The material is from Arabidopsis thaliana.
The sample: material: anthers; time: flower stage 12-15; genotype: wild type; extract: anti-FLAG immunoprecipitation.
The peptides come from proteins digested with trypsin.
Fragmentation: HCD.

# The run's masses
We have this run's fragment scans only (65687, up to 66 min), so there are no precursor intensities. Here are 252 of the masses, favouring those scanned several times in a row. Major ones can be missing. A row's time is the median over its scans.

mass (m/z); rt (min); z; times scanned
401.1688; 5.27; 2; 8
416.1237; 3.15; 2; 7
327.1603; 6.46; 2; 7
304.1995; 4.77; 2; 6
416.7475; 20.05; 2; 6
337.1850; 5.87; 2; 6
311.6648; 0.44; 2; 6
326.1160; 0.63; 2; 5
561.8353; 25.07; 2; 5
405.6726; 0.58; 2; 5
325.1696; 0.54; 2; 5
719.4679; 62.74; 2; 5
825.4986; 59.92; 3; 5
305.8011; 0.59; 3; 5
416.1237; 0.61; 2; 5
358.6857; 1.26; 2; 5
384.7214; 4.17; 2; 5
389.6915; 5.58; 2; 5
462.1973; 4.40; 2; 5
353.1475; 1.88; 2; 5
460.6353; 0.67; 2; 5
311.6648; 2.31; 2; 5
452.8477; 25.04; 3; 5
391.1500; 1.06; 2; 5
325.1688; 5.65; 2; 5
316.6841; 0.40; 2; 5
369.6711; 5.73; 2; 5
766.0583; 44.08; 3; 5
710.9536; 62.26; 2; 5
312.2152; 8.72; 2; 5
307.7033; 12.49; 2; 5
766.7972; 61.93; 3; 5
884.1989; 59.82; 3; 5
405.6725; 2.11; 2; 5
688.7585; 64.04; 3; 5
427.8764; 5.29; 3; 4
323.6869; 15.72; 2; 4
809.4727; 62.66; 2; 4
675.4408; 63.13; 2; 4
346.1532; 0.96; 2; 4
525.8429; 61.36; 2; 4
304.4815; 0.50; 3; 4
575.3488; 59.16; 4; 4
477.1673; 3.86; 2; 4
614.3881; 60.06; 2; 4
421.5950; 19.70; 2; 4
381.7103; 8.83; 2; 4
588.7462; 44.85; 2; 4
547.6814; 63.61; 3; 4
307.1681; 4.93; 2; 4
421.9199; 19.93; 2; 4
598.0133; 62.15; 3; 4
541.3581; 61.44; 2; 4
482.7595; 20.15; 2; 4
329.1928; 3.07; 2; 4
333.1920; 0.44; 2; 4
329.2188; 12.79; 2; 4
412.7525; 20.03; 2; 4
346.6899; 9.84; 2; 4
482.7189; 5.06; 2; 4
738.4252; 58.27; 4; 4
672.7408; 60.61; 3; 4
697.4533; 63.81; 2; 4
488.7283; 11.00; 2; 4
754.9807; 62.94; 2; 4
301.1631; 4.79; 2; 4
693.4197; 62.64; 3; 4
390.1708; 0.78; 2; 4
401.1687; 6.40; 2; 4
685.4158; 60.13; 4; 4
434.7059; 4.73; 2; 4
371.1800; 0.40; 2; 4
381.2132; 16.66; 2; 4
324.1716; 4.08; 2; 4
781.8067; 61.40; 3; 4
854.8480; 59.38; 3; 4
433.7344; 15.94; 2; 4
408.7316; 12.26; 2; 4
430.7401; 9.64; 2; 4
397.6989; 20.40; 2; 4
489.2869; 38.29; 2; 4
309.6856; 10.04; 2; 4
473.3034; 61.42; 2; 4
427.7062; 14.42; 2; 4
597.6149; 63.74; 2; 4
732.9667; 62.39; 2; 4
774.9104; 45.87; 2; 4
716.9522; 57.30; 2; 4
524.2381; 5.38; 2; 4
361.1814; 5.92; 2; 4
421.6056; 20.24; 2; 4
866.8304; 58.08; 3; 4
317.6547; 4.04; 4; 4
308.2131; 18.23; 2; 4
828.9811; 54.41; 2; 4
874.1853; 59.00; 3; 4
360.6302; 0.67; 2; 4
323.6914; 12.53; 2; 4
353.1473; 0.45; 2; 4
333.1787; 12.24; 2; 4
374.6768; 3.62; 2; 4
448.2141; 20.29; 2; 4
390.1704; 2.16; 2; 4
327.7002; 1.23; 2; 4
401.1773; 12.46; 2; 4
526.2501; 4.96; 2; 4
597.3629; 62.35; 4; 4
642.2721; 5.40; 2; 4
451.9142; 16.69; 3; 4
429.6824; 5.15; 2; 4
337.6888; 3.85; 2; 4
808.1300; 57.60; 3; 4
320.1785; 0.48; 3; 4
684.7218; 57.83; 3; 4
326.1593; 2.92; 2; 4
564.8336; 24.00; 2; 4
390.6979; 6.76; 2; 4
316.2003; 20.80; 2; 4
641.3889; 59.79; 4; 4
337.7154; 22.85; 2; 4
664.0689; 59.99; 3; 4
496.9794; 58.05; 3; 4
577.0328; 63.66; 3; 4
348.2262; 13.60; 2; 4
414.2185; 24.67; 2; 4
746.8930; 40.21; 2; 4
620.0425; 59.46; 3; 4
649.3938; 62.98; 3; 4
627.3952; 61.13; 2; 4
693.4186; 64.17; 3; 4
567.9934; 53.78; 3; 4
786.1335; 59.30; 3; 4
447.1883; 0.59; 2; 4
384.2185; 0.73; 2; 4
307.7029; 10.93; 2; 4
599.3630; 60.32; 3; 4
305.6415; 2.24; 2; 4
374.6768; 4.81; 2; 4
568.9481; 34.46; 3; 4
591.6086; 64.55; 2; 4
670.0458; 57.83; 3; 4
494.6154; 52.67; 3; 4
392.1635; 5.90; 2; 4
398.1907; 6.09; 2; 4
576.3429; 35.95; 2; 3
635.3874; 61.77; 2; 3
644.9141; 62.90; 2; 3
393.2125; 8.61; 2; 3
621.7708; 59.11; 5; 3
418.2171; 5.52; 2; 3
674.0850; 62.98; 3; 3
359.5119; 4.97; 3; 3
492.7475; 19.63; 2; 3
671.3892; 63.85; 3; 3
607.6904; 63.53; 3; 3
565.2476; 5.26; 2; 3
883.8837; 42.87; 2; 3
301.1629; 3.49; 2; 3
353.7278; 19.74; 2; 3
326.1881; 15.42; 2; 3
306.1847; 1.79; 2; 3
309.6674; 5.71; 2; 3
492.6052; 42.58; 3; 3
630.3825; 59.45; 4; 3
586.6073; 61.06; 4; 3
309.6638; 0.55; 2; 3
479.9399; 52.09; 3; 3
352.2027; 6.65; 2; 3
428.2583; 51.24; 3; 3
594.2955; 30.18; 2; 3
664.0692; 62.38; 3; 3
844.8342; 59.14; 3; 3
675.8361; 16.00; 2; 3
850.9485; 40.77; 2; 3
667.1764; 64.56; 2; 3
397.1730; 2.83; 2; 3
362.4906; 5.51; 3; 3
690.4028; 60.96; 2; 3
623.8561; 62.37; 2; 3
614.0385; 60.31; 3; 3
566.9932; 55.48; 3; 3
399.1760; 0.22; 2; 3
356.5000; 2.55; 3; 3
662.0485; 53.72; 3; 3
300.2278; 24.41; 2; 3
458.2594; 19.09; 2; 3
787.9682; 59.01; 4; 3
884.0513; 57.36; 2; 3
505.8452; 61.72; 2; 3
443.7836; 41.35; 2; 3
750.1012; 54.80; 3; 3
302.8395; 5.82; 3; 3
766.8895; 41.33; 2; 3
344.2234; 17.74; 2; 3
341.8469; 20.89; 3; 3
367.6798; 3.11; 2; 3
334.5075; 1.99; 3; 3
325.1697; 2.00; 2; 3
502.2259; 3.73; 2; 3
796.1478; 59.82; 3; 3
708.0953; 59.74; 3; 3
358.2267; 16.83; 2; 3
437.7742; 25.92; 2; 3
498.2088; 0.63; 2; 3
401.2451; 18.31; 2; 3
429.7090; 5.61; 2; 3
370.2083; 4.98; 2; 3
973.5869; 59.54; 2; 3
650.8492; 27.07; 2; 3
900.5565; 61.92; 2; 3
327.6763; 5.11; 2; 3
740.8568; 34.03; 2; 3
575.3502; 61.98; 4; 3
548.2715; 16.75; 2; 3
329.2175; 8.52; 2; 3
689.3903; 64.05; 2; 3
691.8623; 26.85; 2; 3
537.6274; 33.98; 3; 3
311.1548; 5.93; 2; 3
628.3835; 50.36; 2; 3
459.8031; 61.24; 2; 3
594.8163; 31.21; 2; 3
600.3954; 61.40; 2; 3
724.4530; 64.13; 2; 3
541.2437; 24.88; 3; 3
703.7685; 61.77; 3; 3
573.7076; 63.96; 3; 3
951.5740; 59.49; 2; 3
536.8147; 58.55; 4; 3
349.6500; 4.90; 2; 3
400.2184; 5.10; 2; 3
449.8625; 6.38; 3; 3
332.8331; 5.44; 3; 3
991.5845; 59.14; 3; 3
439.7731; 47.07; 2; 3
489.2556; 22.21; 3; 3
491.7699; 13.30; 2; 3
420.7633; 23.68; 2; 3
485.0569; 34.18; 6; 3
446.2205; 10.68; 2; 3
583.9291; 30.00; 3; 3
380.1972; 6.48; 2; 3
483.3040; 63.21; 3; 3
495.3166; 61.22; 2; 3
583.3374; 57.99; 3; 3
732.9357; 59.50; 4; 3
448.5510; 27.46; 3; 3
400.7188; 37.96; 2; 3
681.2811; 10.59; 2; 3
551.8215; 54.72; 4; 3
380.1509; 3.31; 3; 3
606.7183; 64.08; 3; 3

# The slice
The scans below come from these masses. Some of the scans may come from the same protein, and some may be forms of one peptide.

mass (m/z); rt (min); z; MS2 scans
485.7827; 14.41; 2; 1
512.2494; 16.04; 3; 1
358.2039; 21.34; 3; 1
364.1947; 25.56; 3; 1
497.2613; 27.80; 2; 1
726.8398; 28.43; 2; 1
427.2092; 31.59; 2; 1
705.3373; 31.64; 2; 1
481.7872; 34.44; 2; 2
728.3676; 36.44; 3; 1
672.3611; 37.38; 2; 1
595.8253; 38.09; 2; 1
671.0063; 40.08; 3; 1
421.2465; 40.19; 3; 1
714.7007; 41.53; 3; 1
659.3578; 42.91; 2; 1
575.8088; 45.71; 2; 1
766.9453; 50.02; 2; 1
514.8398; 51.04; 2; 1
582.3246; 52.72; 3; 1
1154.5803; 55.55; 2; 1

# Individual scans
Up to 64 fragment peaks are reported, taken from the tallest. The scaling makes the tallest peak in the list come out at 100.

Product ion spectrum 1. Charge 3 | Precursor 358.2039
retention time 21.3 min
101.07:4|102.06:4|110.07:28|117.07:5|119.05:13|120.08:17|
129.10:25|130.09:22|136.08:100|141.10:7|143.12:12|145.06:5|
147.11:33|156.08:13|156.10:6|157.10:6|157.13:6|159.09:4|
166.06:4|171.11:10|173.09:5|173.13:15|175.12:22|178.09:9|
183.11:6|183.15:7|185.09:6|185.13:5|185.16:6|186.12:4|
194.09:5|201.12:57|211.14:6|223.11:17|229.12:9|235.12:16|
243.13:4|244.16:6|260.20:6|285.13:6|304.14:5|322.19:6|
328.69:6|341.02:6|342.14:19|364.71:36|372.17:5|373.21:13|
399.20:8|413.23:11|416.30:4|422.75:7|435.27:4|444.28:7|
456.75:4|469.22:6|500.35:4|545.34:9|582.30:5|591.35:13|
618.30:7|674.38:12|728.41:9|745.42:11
Peptide: DIVAEELKR - very high
Ion assignments: E immonium 102.06, y1 175.12, a2 201.12, b2 229.12, y5-H2O^2 328.69, y6^2 373.21, y3 416.30, y7^2 422.75, y4 545.34, y5 674.38, y6 745.42

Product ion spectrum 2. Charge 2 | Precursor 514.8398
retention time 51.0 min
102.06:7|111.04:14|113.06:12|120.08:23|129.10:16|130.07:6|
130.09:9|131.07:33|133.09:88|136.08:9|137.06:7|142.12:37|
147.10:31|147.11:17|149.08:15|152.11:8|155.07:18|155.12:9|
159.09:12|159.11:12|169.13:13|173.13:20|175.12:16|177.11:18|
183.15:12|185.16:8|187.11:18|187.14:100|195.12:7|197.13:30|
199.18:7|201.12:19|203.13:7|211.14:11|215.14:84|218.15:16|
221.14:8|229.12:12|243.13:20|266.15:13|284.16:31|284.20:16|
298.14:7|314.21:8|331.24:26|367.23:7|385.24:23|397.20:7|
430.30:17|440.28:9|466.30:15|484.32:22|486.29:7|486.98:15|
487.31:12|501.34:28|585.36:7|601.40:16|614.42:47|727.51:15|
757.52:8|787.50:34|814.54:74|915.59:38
Peptide: ITSILAVLAK - very high
Ion assignments: y1-H2O 129.10, y1-NH3 130.09, y1 147.11, a2 187.14, b2-H2O 197.13, y2-NH3 201.12, b2 215.14, y2 218.15, b3-H2O 284.16, int(LAV) 284.20, y3-NH3 314.21, y3 331.24, int(SILA) 385.24, y4 430.30, y5-NH3 484.32, y5 501.34, y6 614.42, y7 727.51, y8 814.54, y9 915.59

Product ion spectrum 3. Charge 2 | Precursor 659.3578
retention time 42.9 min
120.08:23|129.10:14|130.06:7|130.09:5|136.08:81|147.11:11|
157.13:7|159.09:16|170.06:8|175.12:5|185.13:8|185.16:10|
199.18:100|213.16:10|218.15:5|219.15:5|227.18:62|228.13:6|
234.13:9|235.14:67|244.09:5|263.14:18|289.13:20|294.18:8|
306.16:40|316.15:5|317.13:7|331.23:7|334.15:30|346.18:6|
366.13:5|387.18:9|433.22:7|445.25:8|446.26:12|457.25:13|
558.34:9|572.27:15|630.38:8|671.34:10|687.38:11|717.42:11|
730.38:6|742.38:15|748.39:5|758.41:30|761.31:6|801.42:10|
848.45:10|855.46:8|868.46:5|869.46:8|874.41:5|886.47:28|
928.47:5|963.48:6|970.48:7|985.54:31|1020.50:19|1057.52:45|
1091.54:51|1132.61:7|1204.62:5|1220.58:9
Peptide: ILAGDMSALDLAK - very high
Ion assignments: y1-H2O 129.10, y1-NH3 130.09, y1 147.11, a2 199.18, y2 218.15, b2 227.18, int(AGD) 244.09, y3 331.23, int(SALD) 387.18, y4 446.26, y6 630.38, y8 848.45, y9 963.48, y10 1020.50, y11 1091.54, y12 1204.62
Likely also present: WFVQAELVNGR (2+, m/z 659.85): y1 175.12, b2 334.15, y3 346.18, b3 433.22, y4 445.25, y5 558.34, y6 687.38, y7 758.41, y8 886.47, y9 985.54, y10 1132.61

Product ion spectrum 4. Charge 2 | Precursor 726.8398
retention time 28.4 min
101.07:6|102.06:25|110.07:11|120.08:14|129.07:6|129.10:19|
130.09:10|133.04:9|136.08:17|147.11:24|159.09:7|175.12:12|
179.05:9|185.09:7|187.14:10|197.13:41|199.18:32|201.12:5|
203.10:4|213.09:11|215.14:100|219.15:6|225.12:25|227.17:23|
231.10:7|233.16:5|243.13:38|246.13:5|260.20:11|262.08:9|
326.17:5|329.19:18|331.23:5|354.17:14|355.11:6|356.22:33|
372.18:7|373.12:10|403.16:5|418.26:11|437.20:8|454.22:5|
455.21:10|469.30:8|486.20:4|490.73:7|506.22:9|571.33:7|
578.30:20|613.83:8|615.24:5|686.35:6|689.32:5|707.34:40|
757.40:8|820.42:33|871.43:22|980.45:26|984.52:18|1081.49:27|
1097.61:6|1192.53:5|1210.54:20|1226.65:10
Peptide: EIETC[Carbamidomethyl]IEC[Carbamidomethyl]SALK - very high
Ion assignments: a1 102.06, y1-H2O 129.10, y1-NH3 130.09, C(cam) immonium 133.04, y1 147.11, int(ET-CO) 203.10, int(ET-H2O) 213.09, a2 215.14, b2-H2O 225.12, int(ET) 231.10, b2 243.13, y2 260.20, int(TC[Carbamidomethyl]) 262.08, y3 331.23, b3-H2O 354.17, b3 372.18, int(C[Carbamidomethyl]IE) 403.16, y4 418.26, b4-H2O 455.21, y8^2 490.73, y5 578.30, b5-H2O 615.24, y6-H2O 689.32, y6 707.34, y7 820.42, y8 980.45, y9 1081.49, y10-H2O 1192.53, y10 1210.54
Likely also present: LIEILNADNKPGR (2+, m/z 726.91): y1 175.12, b2 227.17, y3 329.19, b3 356.22, b4 469.30, y5 571.33, y6 686.35, y7 757.40, y8 871.43, y9 984.52, y10 1097.61, y11 1226.65

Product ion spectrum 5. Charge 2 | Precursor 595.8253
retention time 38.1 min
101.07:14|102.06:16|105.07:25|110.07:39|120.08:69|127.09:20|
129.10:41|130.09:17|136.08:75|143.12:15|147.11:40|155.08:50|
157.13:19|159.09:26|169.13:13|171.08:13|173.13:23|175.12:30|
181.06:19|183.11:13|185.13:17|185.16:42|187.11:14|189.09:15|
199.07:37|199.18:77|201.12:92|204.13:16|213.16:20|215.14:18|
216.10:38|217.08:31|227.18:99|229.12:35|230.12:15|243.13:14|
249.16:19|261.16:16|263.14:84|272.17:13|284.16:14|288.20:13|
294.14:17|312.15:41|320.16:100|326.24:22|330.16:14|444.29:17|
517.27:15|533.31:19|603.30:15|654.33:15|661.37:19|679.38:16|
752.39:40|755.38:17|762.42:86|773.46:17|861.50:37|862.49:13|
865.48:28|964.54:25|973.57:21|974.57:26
Peptide: ESIVTQMAALK - very high
Ion assignments: Q immonium 101.07, a1 102.06, y1-H2O 129.10, y1-NH3 130.09, y1 147.11, a2 189.09, b2-H2O 199.07, b2 217.08, b3-H2O 312.15, b3 330.16, y5 533.31, y6 661.37, y7 762.42, y9 974.57

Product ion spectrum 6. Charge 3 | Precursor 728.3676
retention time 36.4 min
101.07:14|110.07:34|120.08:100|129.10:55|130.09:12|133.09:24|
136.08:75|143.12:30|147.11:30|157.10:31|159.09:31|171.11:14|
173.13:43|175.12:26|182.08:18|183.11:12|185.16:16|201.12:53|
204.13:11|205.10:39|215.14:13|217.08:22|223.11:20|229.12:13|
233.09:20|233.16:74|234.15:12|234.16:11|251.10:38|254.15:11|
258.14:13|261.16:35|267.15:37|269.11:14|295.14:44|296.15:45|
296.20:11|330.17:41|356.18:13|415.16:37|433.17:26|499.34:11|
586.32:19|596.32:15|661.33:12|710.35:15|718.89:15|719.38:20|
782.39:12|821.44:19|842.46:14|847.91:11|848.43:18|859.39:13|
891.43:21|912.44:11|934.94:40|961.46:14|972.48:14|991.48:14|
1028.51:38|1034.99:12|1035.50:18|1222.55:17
Peptide: LSLSSDQLNHC[Carbamidomethyl]HQALGVFR with an M+1 precursor - high
Ion assignments: Q immonium 101.07, H immonium 110.07, F immonium 120.08, a2 173.13, y1 175.12, b2-H2O 183.11, b2 201.12, b3-H2O 296.20, y17^3 661.33, y14^2 847.91, y15^2 891.43, y16^2 934.94, y17^2 991.48, y18^2 1034.99, y18^2 isotope 1035.50

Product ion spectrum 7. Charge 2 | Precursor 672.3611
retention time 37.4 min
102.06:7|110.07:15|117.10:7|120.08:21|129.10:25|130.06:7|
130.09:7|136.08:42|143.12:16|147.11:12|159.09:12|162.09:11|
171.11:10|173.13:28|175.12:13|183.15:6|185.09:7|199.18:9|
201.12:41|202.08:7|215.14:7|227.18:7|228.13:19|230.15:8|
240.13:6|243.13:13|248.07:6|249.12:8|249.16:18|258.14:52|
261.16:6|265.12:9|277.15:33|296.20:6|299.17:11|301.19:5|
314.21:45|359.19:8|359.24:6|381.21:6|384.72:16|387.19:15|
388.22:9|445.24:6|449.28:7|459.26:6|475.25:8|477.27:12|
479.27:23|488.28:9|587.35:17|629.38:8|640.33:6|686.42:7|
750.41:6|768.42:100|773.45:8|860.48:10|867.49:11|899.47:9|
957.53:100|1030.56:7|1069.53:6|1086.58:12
Peptide: SGIEPSSVVELAR - very high
Ion assignments: E immonium 102.06, y1 175.12, a3 230.15, b3-H2O 240.13, b3 258.14, a4 359.19, y3 359.24, b4 387.19, y9^2 479.27, y4 488.28, y5 587.35, y6 686.42, y7 773.45, y8 860.48, y9 957.53, y10 1086.58
Likely also present: SILYVPPVSPSGK (2+, m/z 672.38): y1 147.11, b2 201.12, b3 314.21, y5 475.25, b4 477.27, y8 768.42, y9 867.49, y10 1030.56

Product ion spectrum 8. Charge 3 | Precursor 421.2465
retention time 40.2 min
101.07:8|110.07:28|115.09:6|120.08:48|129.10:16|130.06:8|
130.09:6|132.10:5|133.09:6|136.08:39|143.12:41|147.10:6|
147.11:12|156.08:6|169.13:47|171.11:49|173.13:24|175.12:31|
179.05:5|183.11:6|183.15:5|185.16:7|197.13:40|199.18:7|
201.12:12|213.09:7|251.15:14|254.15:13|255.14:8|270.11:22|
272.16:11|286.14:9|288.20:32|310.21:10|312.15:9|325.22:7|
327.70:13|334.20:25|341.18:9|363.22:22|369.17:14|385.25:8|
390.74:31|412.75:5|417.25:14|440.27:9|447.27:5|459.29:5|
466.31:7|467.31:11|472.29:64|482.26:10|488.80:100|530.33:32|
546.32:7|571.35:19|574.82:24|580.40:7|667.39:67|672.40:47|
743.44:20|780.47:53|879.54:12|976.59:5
Peptide: IGDPVLHIELR - very high
Ion assignments: H immonium 110.07, a2 143.12, int(PV-CO) 169.13, b2 171.11, y1 175.12, int(PV) 197.13, int(DP) 213.09, int(LH) 251.15, int(GDP) 270.11, b3 286.14, y2 288.20, int(PVL) 310.21, int(DPV) 312.15, y5^2 334.20, int(GDPV) 369.17, y6^2 390.74, y3 417.25, y7^2 440.27, int(PVLH) 447.27, b5 482.26, y8^2 488.80, y4 530.33, y9^2 546.32, y10^2 574.82, y5 667.39, y6 780.47, y7 879.54, y8 976.59

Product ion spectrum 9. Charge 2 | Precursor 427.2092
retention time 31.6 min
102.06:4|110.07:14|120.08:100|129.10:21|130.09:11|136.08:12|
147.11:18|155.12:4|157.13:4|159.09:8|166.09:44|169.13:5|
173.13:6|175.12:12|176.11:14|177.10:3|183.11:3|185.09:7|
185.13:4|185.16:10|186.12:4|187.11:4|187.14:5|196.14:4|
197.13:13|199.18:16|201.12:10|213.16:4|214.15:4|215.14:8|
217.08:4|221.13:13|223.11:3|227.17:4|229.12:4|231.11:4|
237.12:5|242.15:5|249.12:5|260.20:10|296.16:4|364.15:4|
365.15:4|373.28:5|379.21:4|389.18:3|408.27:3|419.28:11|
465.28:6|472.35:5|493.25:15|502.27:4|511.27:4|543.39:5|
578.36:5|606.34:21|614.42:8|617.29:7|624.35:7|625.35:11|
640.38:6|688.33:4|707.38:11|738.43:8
Peptide: KMELDAF - low
Ion assignments: E immonium 102.06, F immonium 120.08, y1 166.09, y2 237.12, b3 389.18, b4 502.27, b5 617.29, b6 688.33

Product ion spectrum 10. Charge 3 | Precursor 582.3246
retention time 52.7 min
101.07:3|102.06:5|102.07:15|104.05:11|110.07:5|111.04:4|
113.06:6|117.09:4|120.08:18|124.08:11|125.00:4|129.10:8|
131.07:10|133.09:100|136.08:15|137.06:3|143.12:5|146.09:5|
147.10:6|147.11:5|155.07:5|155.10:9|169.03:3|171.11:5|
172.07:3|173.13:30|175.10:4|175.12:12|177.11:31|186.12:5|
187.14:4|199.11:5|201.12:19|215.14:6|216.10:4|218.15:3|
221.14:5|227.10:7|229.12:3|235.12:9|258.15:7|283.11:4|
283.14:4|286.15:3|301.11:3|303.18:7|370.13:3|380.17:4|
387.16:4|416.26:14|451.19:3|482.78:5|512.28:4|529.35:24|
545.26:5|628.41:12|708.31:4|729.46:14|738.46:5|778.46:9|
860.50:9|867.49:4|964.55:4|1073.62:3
Peptide: SLGLETAGGVMTVLIQR - very high
Ion assignments: Q immonium 101.07, E immonium 102.06, M immonium 104.05, a2 173.13, y1 175.12, b2 201.12, b3 258.15, y2-NH3 286.15, y2 303.18, y3 416.26, y4 529.35, y5 628.41, y6 729.46, y7 860.50, y10 1073.62

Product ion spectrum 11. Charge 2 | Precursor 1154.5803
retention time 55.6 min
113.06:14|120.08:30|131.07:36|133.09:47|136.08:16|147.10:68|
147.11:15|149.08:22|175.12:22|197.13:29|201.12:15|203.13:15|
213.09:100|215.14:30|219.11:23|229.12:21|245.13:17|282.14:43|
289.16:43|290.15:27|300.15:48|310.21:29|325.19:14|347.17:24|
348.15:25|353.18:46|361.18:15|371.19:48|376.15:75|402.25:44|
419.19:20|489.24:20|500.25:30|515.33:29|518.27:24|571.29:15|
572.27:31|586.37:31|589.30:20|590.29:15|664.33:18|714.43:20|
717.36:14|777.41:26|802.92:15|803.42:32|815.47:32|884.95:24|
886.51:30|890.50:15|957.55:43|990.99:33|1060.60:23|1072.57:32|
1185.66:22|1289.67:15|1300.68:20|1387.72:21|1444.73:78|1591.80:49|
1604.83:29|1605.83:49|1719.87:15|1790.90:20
Peptide: EVAAFAQFGSDLDAATQALLNR - very high
Ion assignments: F immonium 120.08, y1 175.12, a2 201.12, int(AF) 219.11, b2 229.12, b3-H2O 282.14, y2 289.16, int(AAF) 290.15, b3 300.15, int(FAQ) 347.17, b4-H2O 353.18, int(AAFA) 361.18, b4 371.19, y3 402.25, b5-H2O 500.25, y4 515.33, b5 518.27, b6-H2O 571.29, y5 586.37, b6 589.30, y6 714.43, b7 717.36, y7 815.47, y8 886.51, y9 957.55, y10 1072.57, y11 1185.66, y12 1300.68, y13 1387.72, y14 1444.73, y15 1591.80, y16 1719.87, y17 1790.90

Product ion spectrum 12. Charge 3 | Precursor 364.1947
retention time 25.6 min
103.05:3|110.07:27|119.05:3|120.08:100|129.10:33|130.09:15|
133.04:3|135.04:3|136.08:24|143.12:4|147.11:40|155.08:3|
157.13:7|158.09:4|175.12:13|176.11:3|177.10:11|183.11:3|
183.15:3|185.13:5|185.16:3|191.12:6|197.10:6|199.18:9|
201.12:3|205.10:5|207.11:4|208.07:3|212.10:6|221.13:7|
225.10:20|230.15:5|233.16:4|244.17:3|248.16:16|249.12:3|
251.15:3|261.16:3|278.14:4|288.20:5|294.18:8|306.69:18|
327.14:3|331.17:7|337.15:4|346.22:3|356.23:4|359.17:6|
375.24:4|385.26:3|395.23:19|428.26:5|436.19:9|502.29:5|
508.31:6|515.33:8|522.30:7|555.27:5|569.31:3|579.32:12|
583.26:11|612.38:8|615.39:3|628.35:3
Peptide: SHPGGFLFTK - very high
Ion assignments: H immonium 110.07, F immonium 120.08, y1-H2O 129.10, y1-NH3 130.09, y1 147.11, int(PG) 155.08, int(GF-CO) 177.10, a2 197.10, int(GF) 205.10, int(PGG) 212.10, int(FT-CO) 221.13, b2 225.10, y2-H2O 230.15, int(FL-CO) 233.16, y2 248.16, int(FT) 249.12, int(FL) 261.16, int(PGGF) 359.17, y3 395.23, b5 436.19, y4 508.31, a6 555.27, b6 583.26

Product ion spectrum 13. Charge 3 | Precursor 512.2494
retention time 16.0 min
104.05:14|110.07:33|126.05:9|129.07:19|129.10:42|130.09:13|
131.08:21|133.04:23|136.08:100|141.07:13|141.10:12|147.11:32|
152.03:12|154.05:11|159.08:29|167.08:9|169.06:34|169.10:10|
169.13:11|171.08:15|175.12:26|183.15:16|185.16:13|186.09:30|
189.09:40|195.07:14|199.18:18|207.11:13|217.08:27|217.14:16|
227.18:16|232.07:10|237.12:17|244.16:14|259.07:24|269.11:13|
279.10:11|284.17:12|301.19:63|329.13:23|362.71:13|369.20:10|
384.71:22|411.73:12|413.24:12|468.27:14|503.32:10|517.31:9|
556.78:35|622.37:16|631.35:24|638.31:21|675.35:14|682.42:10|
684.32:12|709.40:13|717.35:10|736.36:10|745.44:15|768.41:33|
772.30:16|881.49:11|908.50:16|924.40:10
Peptide: TGTYC[Carbamidomethyl]AIHNTIQR - high
Ion assignments: H immonium 110.07, a2 131.08, C(cam) immonium 133.04, Y immonium 136.08, b2-H2O 141.07, b2 159.08, y1 175.12, y6^2 384.71, y4 517.31, y9^2 556.78, y5 631.35, y10^2 638.31, y12^2 717.35, y6 768.41, y7 881.49

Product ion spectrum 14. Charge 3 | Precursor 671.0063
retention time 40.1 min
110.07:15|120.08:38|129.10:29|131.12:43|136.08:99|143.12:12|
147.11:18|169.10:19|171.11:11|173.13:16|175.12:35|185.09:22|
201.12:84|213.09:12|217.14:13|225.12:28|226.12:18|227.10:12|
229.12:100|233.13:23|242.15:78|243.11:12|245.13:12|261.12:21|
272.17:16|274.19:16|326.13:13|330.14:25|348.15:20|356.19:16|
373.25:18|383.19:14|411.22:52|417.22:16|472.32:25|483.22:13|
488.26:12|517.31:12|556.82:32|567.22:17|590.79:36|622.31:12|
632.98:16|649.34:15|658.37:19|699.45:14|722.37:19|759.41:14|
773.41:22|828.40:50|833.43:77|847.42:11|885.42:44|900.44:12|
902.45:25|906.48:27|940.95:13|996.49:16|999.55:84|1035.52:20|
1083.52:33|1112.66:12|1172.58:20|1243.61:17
Peptide: IQNPDSIAHEFTGLQANR - very high
Ion assignments: H immonium 110.07, F immonium 120.08, y1 175.12, b2-NH3 225.12, b2 242.15, b3 356.19, y4 488.26, y11^2 622.31, y6 658.37, y13^2 722.37, y7 759.41, y15^2 828.40, y16^2 885.42, y8 906.48, y17-NH3^2 940.95, y9 1035.52, y10 1172.58, y11 1243.61

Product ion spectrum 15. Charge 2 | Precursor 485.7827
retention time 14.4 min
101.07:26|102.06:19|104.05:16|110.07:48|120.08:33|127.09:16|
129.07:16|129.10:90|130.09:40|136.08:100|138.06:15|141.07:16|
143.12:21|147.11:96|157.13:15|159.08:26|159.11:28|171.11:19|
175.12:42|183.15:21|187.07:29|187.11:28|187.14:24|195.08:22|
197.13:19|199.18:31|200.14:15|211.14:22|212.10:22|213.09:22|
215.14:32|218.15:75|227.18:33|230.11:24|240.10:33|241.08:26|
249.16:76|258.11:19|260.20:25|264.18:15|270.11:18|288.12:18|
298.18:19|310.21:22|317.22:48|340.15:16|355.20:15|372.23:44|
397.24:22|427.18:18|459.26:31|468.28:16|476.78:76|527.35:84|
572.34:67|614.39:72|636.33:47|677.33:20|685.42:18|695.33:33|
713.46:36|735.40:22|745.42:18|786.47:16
Peptide: QEVSPIVAK - very high
Ion assignments: a1 101.07, E immonium 102.06, y1-H2O 129.10, y1-NH3 130.09, y1 147.11, y2-H2O 200.14, y2 218.15, a2 230.11, b2-H2O 240.10, b2-NH3 241.08, b2 258.11, y5^2 264.18, int(SPI) 298.18, int(PIV) 310.21, y3 317.22, b3-NH3 340.15, int(VSPI) 397.24, b4-NH3 427.18, prec-H2O^2 476.78, y5 527.35, y6 614.39, b6-H2O 636.33, y7 713.46, b7-H2O 735.40

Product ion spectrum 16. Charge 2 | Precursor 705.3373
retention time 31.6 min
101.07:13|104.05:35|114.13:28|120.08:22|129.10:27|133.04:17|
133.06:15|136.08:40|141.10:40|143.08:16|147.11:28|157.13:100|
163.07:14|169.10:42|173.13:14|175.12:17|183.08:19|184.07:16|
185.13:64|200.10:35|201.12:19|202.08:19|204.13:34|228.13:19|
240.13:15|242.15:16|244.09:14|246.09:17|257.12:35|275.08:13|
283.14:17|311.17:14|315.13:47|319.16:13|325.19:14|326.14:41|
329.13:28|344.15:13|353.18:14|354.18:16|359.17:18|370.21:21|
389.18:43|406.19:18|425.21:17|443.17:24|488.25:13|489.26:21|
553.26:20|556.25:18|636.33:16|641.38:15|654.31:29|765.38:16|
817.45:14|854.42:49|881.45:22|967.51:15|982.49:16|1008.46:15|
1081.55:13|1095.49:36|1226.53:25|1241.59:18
Peptide: PAC[Carbamidomethyl]NISITFSDGK - very high
Ion assignments: F immonium 120.08, y1-H2O 129.10, C(cam) immonium 133.04, a2 141.10, y1 147.11, b2 169.10, y2 204.13, y3 319.16, b3 329.13, y4 406.19, b4 443.17, y5 553.26, b5 556.25, y6 654.31, y8 854.42, y9 967.51, y10 1081.55, y11 1241.59

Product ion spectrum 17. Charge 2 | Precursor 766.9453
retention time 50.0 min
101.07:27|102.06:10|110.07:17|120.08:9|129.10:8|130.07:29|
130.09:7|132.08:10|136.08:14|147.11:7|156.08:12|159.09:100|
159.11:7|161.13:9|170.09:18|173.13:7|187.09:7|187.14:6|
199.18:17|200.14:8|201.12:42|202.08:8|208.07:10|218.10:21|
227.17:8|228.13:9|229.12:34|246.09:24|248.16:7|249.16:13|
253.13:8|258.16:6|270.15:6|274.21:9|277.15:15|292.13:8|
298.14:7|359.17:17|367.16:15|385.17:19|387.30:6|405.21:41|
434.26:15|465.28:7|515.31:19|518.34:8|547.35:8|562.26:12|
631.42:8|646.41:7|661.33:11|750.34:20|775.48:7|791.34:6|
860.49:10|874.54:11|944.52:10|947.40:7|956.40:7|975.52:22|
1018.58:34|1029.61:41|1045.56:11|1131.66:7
Peptide: LYQVPPSLGPIIVH - low
Ion assignments: Q immonium 101.07, H immonium 110.07, Y immonium 136.08, y1 156.08, a2 249.16, b2 277.15, b3 405.21, y10^2 515.31, y10 1029.61

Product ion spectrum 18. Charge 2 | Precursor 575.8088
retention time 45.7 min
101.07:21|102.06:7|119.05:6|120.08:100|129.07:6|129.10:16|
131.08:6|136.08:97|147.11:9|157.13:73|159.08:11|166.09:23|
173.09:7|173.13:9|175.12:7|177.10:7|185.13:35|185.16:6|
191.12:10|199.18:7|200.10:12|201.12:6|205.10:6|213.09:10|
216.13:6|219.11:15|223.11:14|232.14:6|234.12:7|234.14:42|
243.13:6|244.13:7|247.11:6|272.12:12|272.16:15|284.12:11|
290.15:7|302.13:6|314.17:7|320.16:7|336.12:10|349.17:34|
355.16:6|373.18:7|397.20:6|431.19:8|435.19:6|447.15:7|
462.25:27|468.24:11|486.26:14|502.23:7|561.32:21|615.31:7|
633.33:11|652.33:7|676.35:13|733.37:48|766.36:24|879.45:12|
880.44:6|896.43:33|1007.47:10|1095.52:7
Peptide: SALLNC[Carbamidomethyl]FLGR - very high
Ion assignments: F immonium 120.08, a2 131.08, b2 159.08, y1 175.12, y2 232.14, b3 272.16, y5 652.33, y6 766.36, y7 879.45

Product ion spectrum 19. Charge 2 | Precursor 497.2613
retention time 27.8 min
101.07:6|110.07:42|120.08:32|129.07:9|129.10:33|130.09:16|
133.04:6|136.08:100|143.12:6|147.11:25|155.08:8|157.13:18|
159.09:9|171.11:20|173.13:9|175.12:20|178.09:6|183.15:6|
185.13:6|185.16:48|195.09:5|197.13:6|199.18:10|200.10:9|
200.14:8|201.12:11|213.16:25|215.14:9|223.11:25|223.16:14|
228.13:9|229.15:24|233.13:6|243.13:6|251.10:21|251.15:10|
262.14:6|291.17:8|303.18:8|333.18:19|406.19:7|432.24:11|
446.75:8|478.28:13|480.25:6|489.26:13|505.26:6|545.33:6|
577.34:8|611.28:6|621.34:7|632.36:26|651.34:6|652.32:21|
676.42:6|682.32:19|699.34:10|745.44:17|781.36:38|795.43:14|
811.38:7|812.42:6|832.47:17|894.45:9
Peptide: VLEYWAGR - very high
Ion assignments: Y immonium 136.08, W immonium 159.09, y1 175.12, a2 185.16, b2 213.16, y3 303.18, y4 489.26, b4 505.26, y5 652.32, y6 781.36, y7 894.45

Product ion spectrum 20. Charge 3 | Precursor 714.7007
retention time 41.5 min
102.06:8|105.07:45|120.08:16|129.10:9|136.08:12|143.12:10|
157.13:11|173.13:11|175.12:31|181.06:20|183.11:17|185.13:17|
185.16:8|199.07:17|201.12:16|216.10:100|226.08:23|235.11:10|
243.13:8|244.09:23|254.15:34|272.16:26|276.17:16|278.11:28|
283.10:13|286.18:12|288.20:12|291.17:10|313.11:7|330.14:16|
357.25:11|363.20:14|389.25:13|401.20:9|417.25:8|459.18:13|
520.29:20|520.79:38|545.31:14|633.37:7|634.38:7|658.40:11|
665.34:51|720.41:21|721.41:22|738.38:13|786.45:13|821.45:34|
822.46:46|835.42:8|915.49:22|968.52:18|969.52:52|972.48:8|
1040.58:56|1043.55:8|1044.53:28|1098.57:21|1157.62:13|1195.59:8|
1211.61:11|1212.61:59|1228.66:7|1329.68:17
Peptide: ENGQTALVPLFHSQDTISGK - high
Ion assignments: a1 102.06, F immonium 120.08, y1-H2O 129.10, a2 216.10, b2-H2O 226.08, b2 244.09, b3-H2O 283.10, int(TAL) 286.18, y3 291.17, y12^2 665.34, y8 835.42, y9 972.48, y12 1329.68
Likely also present: SQNEFTSIMLTR (2+, m/z 713.85): y1 175.12, y2 276.17, b3 330.14, y3 389.25, b4 459.18, y4 520.29, y5 633.37, y6 720.41, y7 821.45, y8 968.52, y10 1211.61

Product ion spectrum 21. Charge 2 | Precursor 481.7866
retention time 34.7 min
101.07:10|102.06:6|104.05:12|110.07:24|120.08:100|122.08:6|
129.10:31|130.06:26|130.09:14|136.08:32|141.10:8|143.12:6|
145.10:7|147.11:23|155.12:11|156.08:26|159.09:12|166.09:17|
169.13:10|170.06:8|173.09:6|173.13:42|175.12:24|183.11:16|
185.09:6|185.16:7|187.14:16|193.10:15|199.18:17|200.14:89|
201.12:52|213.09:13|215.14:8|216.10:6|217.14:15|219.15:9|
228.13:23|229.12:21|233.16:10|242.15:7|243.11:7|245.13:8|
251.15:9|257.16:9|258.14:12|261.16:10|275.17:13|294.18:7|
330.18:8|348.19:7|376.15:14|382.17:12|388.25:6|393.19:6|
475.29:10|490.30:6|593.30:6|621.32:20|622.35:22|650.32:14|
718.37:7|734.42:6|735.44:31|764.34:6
Peptide: NIIFSIQK - very high
Ion assignments: Q immonium 101.07, F immonium 120.08, y1-H2O 129.10, y1-NH3 130.09, y1 147.11, a2 200.14, b2 228.13, y2-H2O 257.16, y2-NH3 258.14, y2 275.17, int(IFS-H2O) 330.18, int(IFS) 348.19, y3 388.25, y4 475.29, y5 622.35, y6 735.44

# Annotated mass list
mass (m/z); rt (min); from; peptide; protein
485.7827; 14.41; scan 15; QEVSPIVAK; TRN1
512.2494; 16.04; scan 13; TGTYC[Carbamidomethyl]AIHNTIQR; PTP1
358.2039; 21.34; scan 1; DIVAEELKR; MIRO1
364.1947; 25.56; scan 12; SHPGGFLFTK; AAA+ ATPase domain-containing protein (A0A178UYB6)
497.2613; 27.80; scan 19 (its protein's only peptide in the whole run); VLEYWAGR; At4g33625 (Q8GXK1) (rests on one peptide)
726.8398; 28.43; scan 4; EIETC[Carbamidomethyl]IEC[Carbamidomethyl]SALK; MIRO1
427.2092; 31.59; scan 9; KMELDAF (only a guess); ATPA, if the peptide is right
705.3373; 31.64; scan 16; PAC[Carbamidomethyl]NISITFSDGK; VPS26B
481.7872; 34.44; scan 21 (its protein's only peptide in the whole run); NIIFSIQK; P23-2 (rests on one peptide)
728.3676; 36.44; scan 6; LSLSSDQLNHC[Carbamidomethyl]HQALGVFR with an M+1 precursor; PTP1
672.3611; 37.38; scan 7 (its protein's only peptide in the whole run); SGIEPSSVVELAR; F10M23.200 (rests on one peptide)
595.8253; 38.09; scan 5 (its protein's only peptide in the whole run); ESIVTQMAALK; PFD4 (rests on one peptide)
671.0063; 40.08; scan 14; IQNPDSIAHEFTGLQANR; PTP1
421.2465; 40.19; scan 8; IGDPVLHIELR; HAL3A (or a close relative)
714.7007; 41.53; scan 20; ENGQTALVPLFHSQDTISGK; VPS26B
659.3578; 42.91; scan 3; ILAGDMSALDLAK; PTP1
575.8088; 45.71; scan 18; SALLNC[Carbamidomethyl]FLGR; MIRO1
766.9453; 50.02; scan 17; LYQVPPSLGPIIVH (only a guess); PTP1, if the peptide is right
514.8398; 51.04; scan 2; ITSILAVLAK; AAA+ ATPase domain-containing protein (A0A178UYB6)
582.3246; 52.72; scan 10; SLGLETAGGVMTVLIQR; HSP70-3
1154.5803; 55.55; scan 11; EVAAFAQFGSDLDAATQALLNR; ATPA

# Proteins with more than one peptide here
- Scans 1, 4 and 18: 3 peptides of Mitochondrial Rho GTPase 1 (MIRO1, Q8RXF8). These scans cover residues 79-87, 154-165 and 443-452 of its 648 residues.
- Scans 2 and 12: 2 peptides of AAA+ ATPase domain-containing protein (At4g02480, A0A178UYB6). These scans cover residues 768-777 and 850-859 of its 1265 residues.
- Scans 3, 6, 13 and 14: 4 peptides of Protein-tyrosine-phosphatase PTP1 (PTP1, O82656). These scans cover residues 31-49, 52-69 and 272-297 of its 340 residues. Scan 17 may belong here too.
- Scans 16 and 20: 2 peptides of Vacuolar protein sorting-associated protein 26B (VPS26B, Q9T091). These scans cover residues 10-22 and 32-51 of its 303 residues.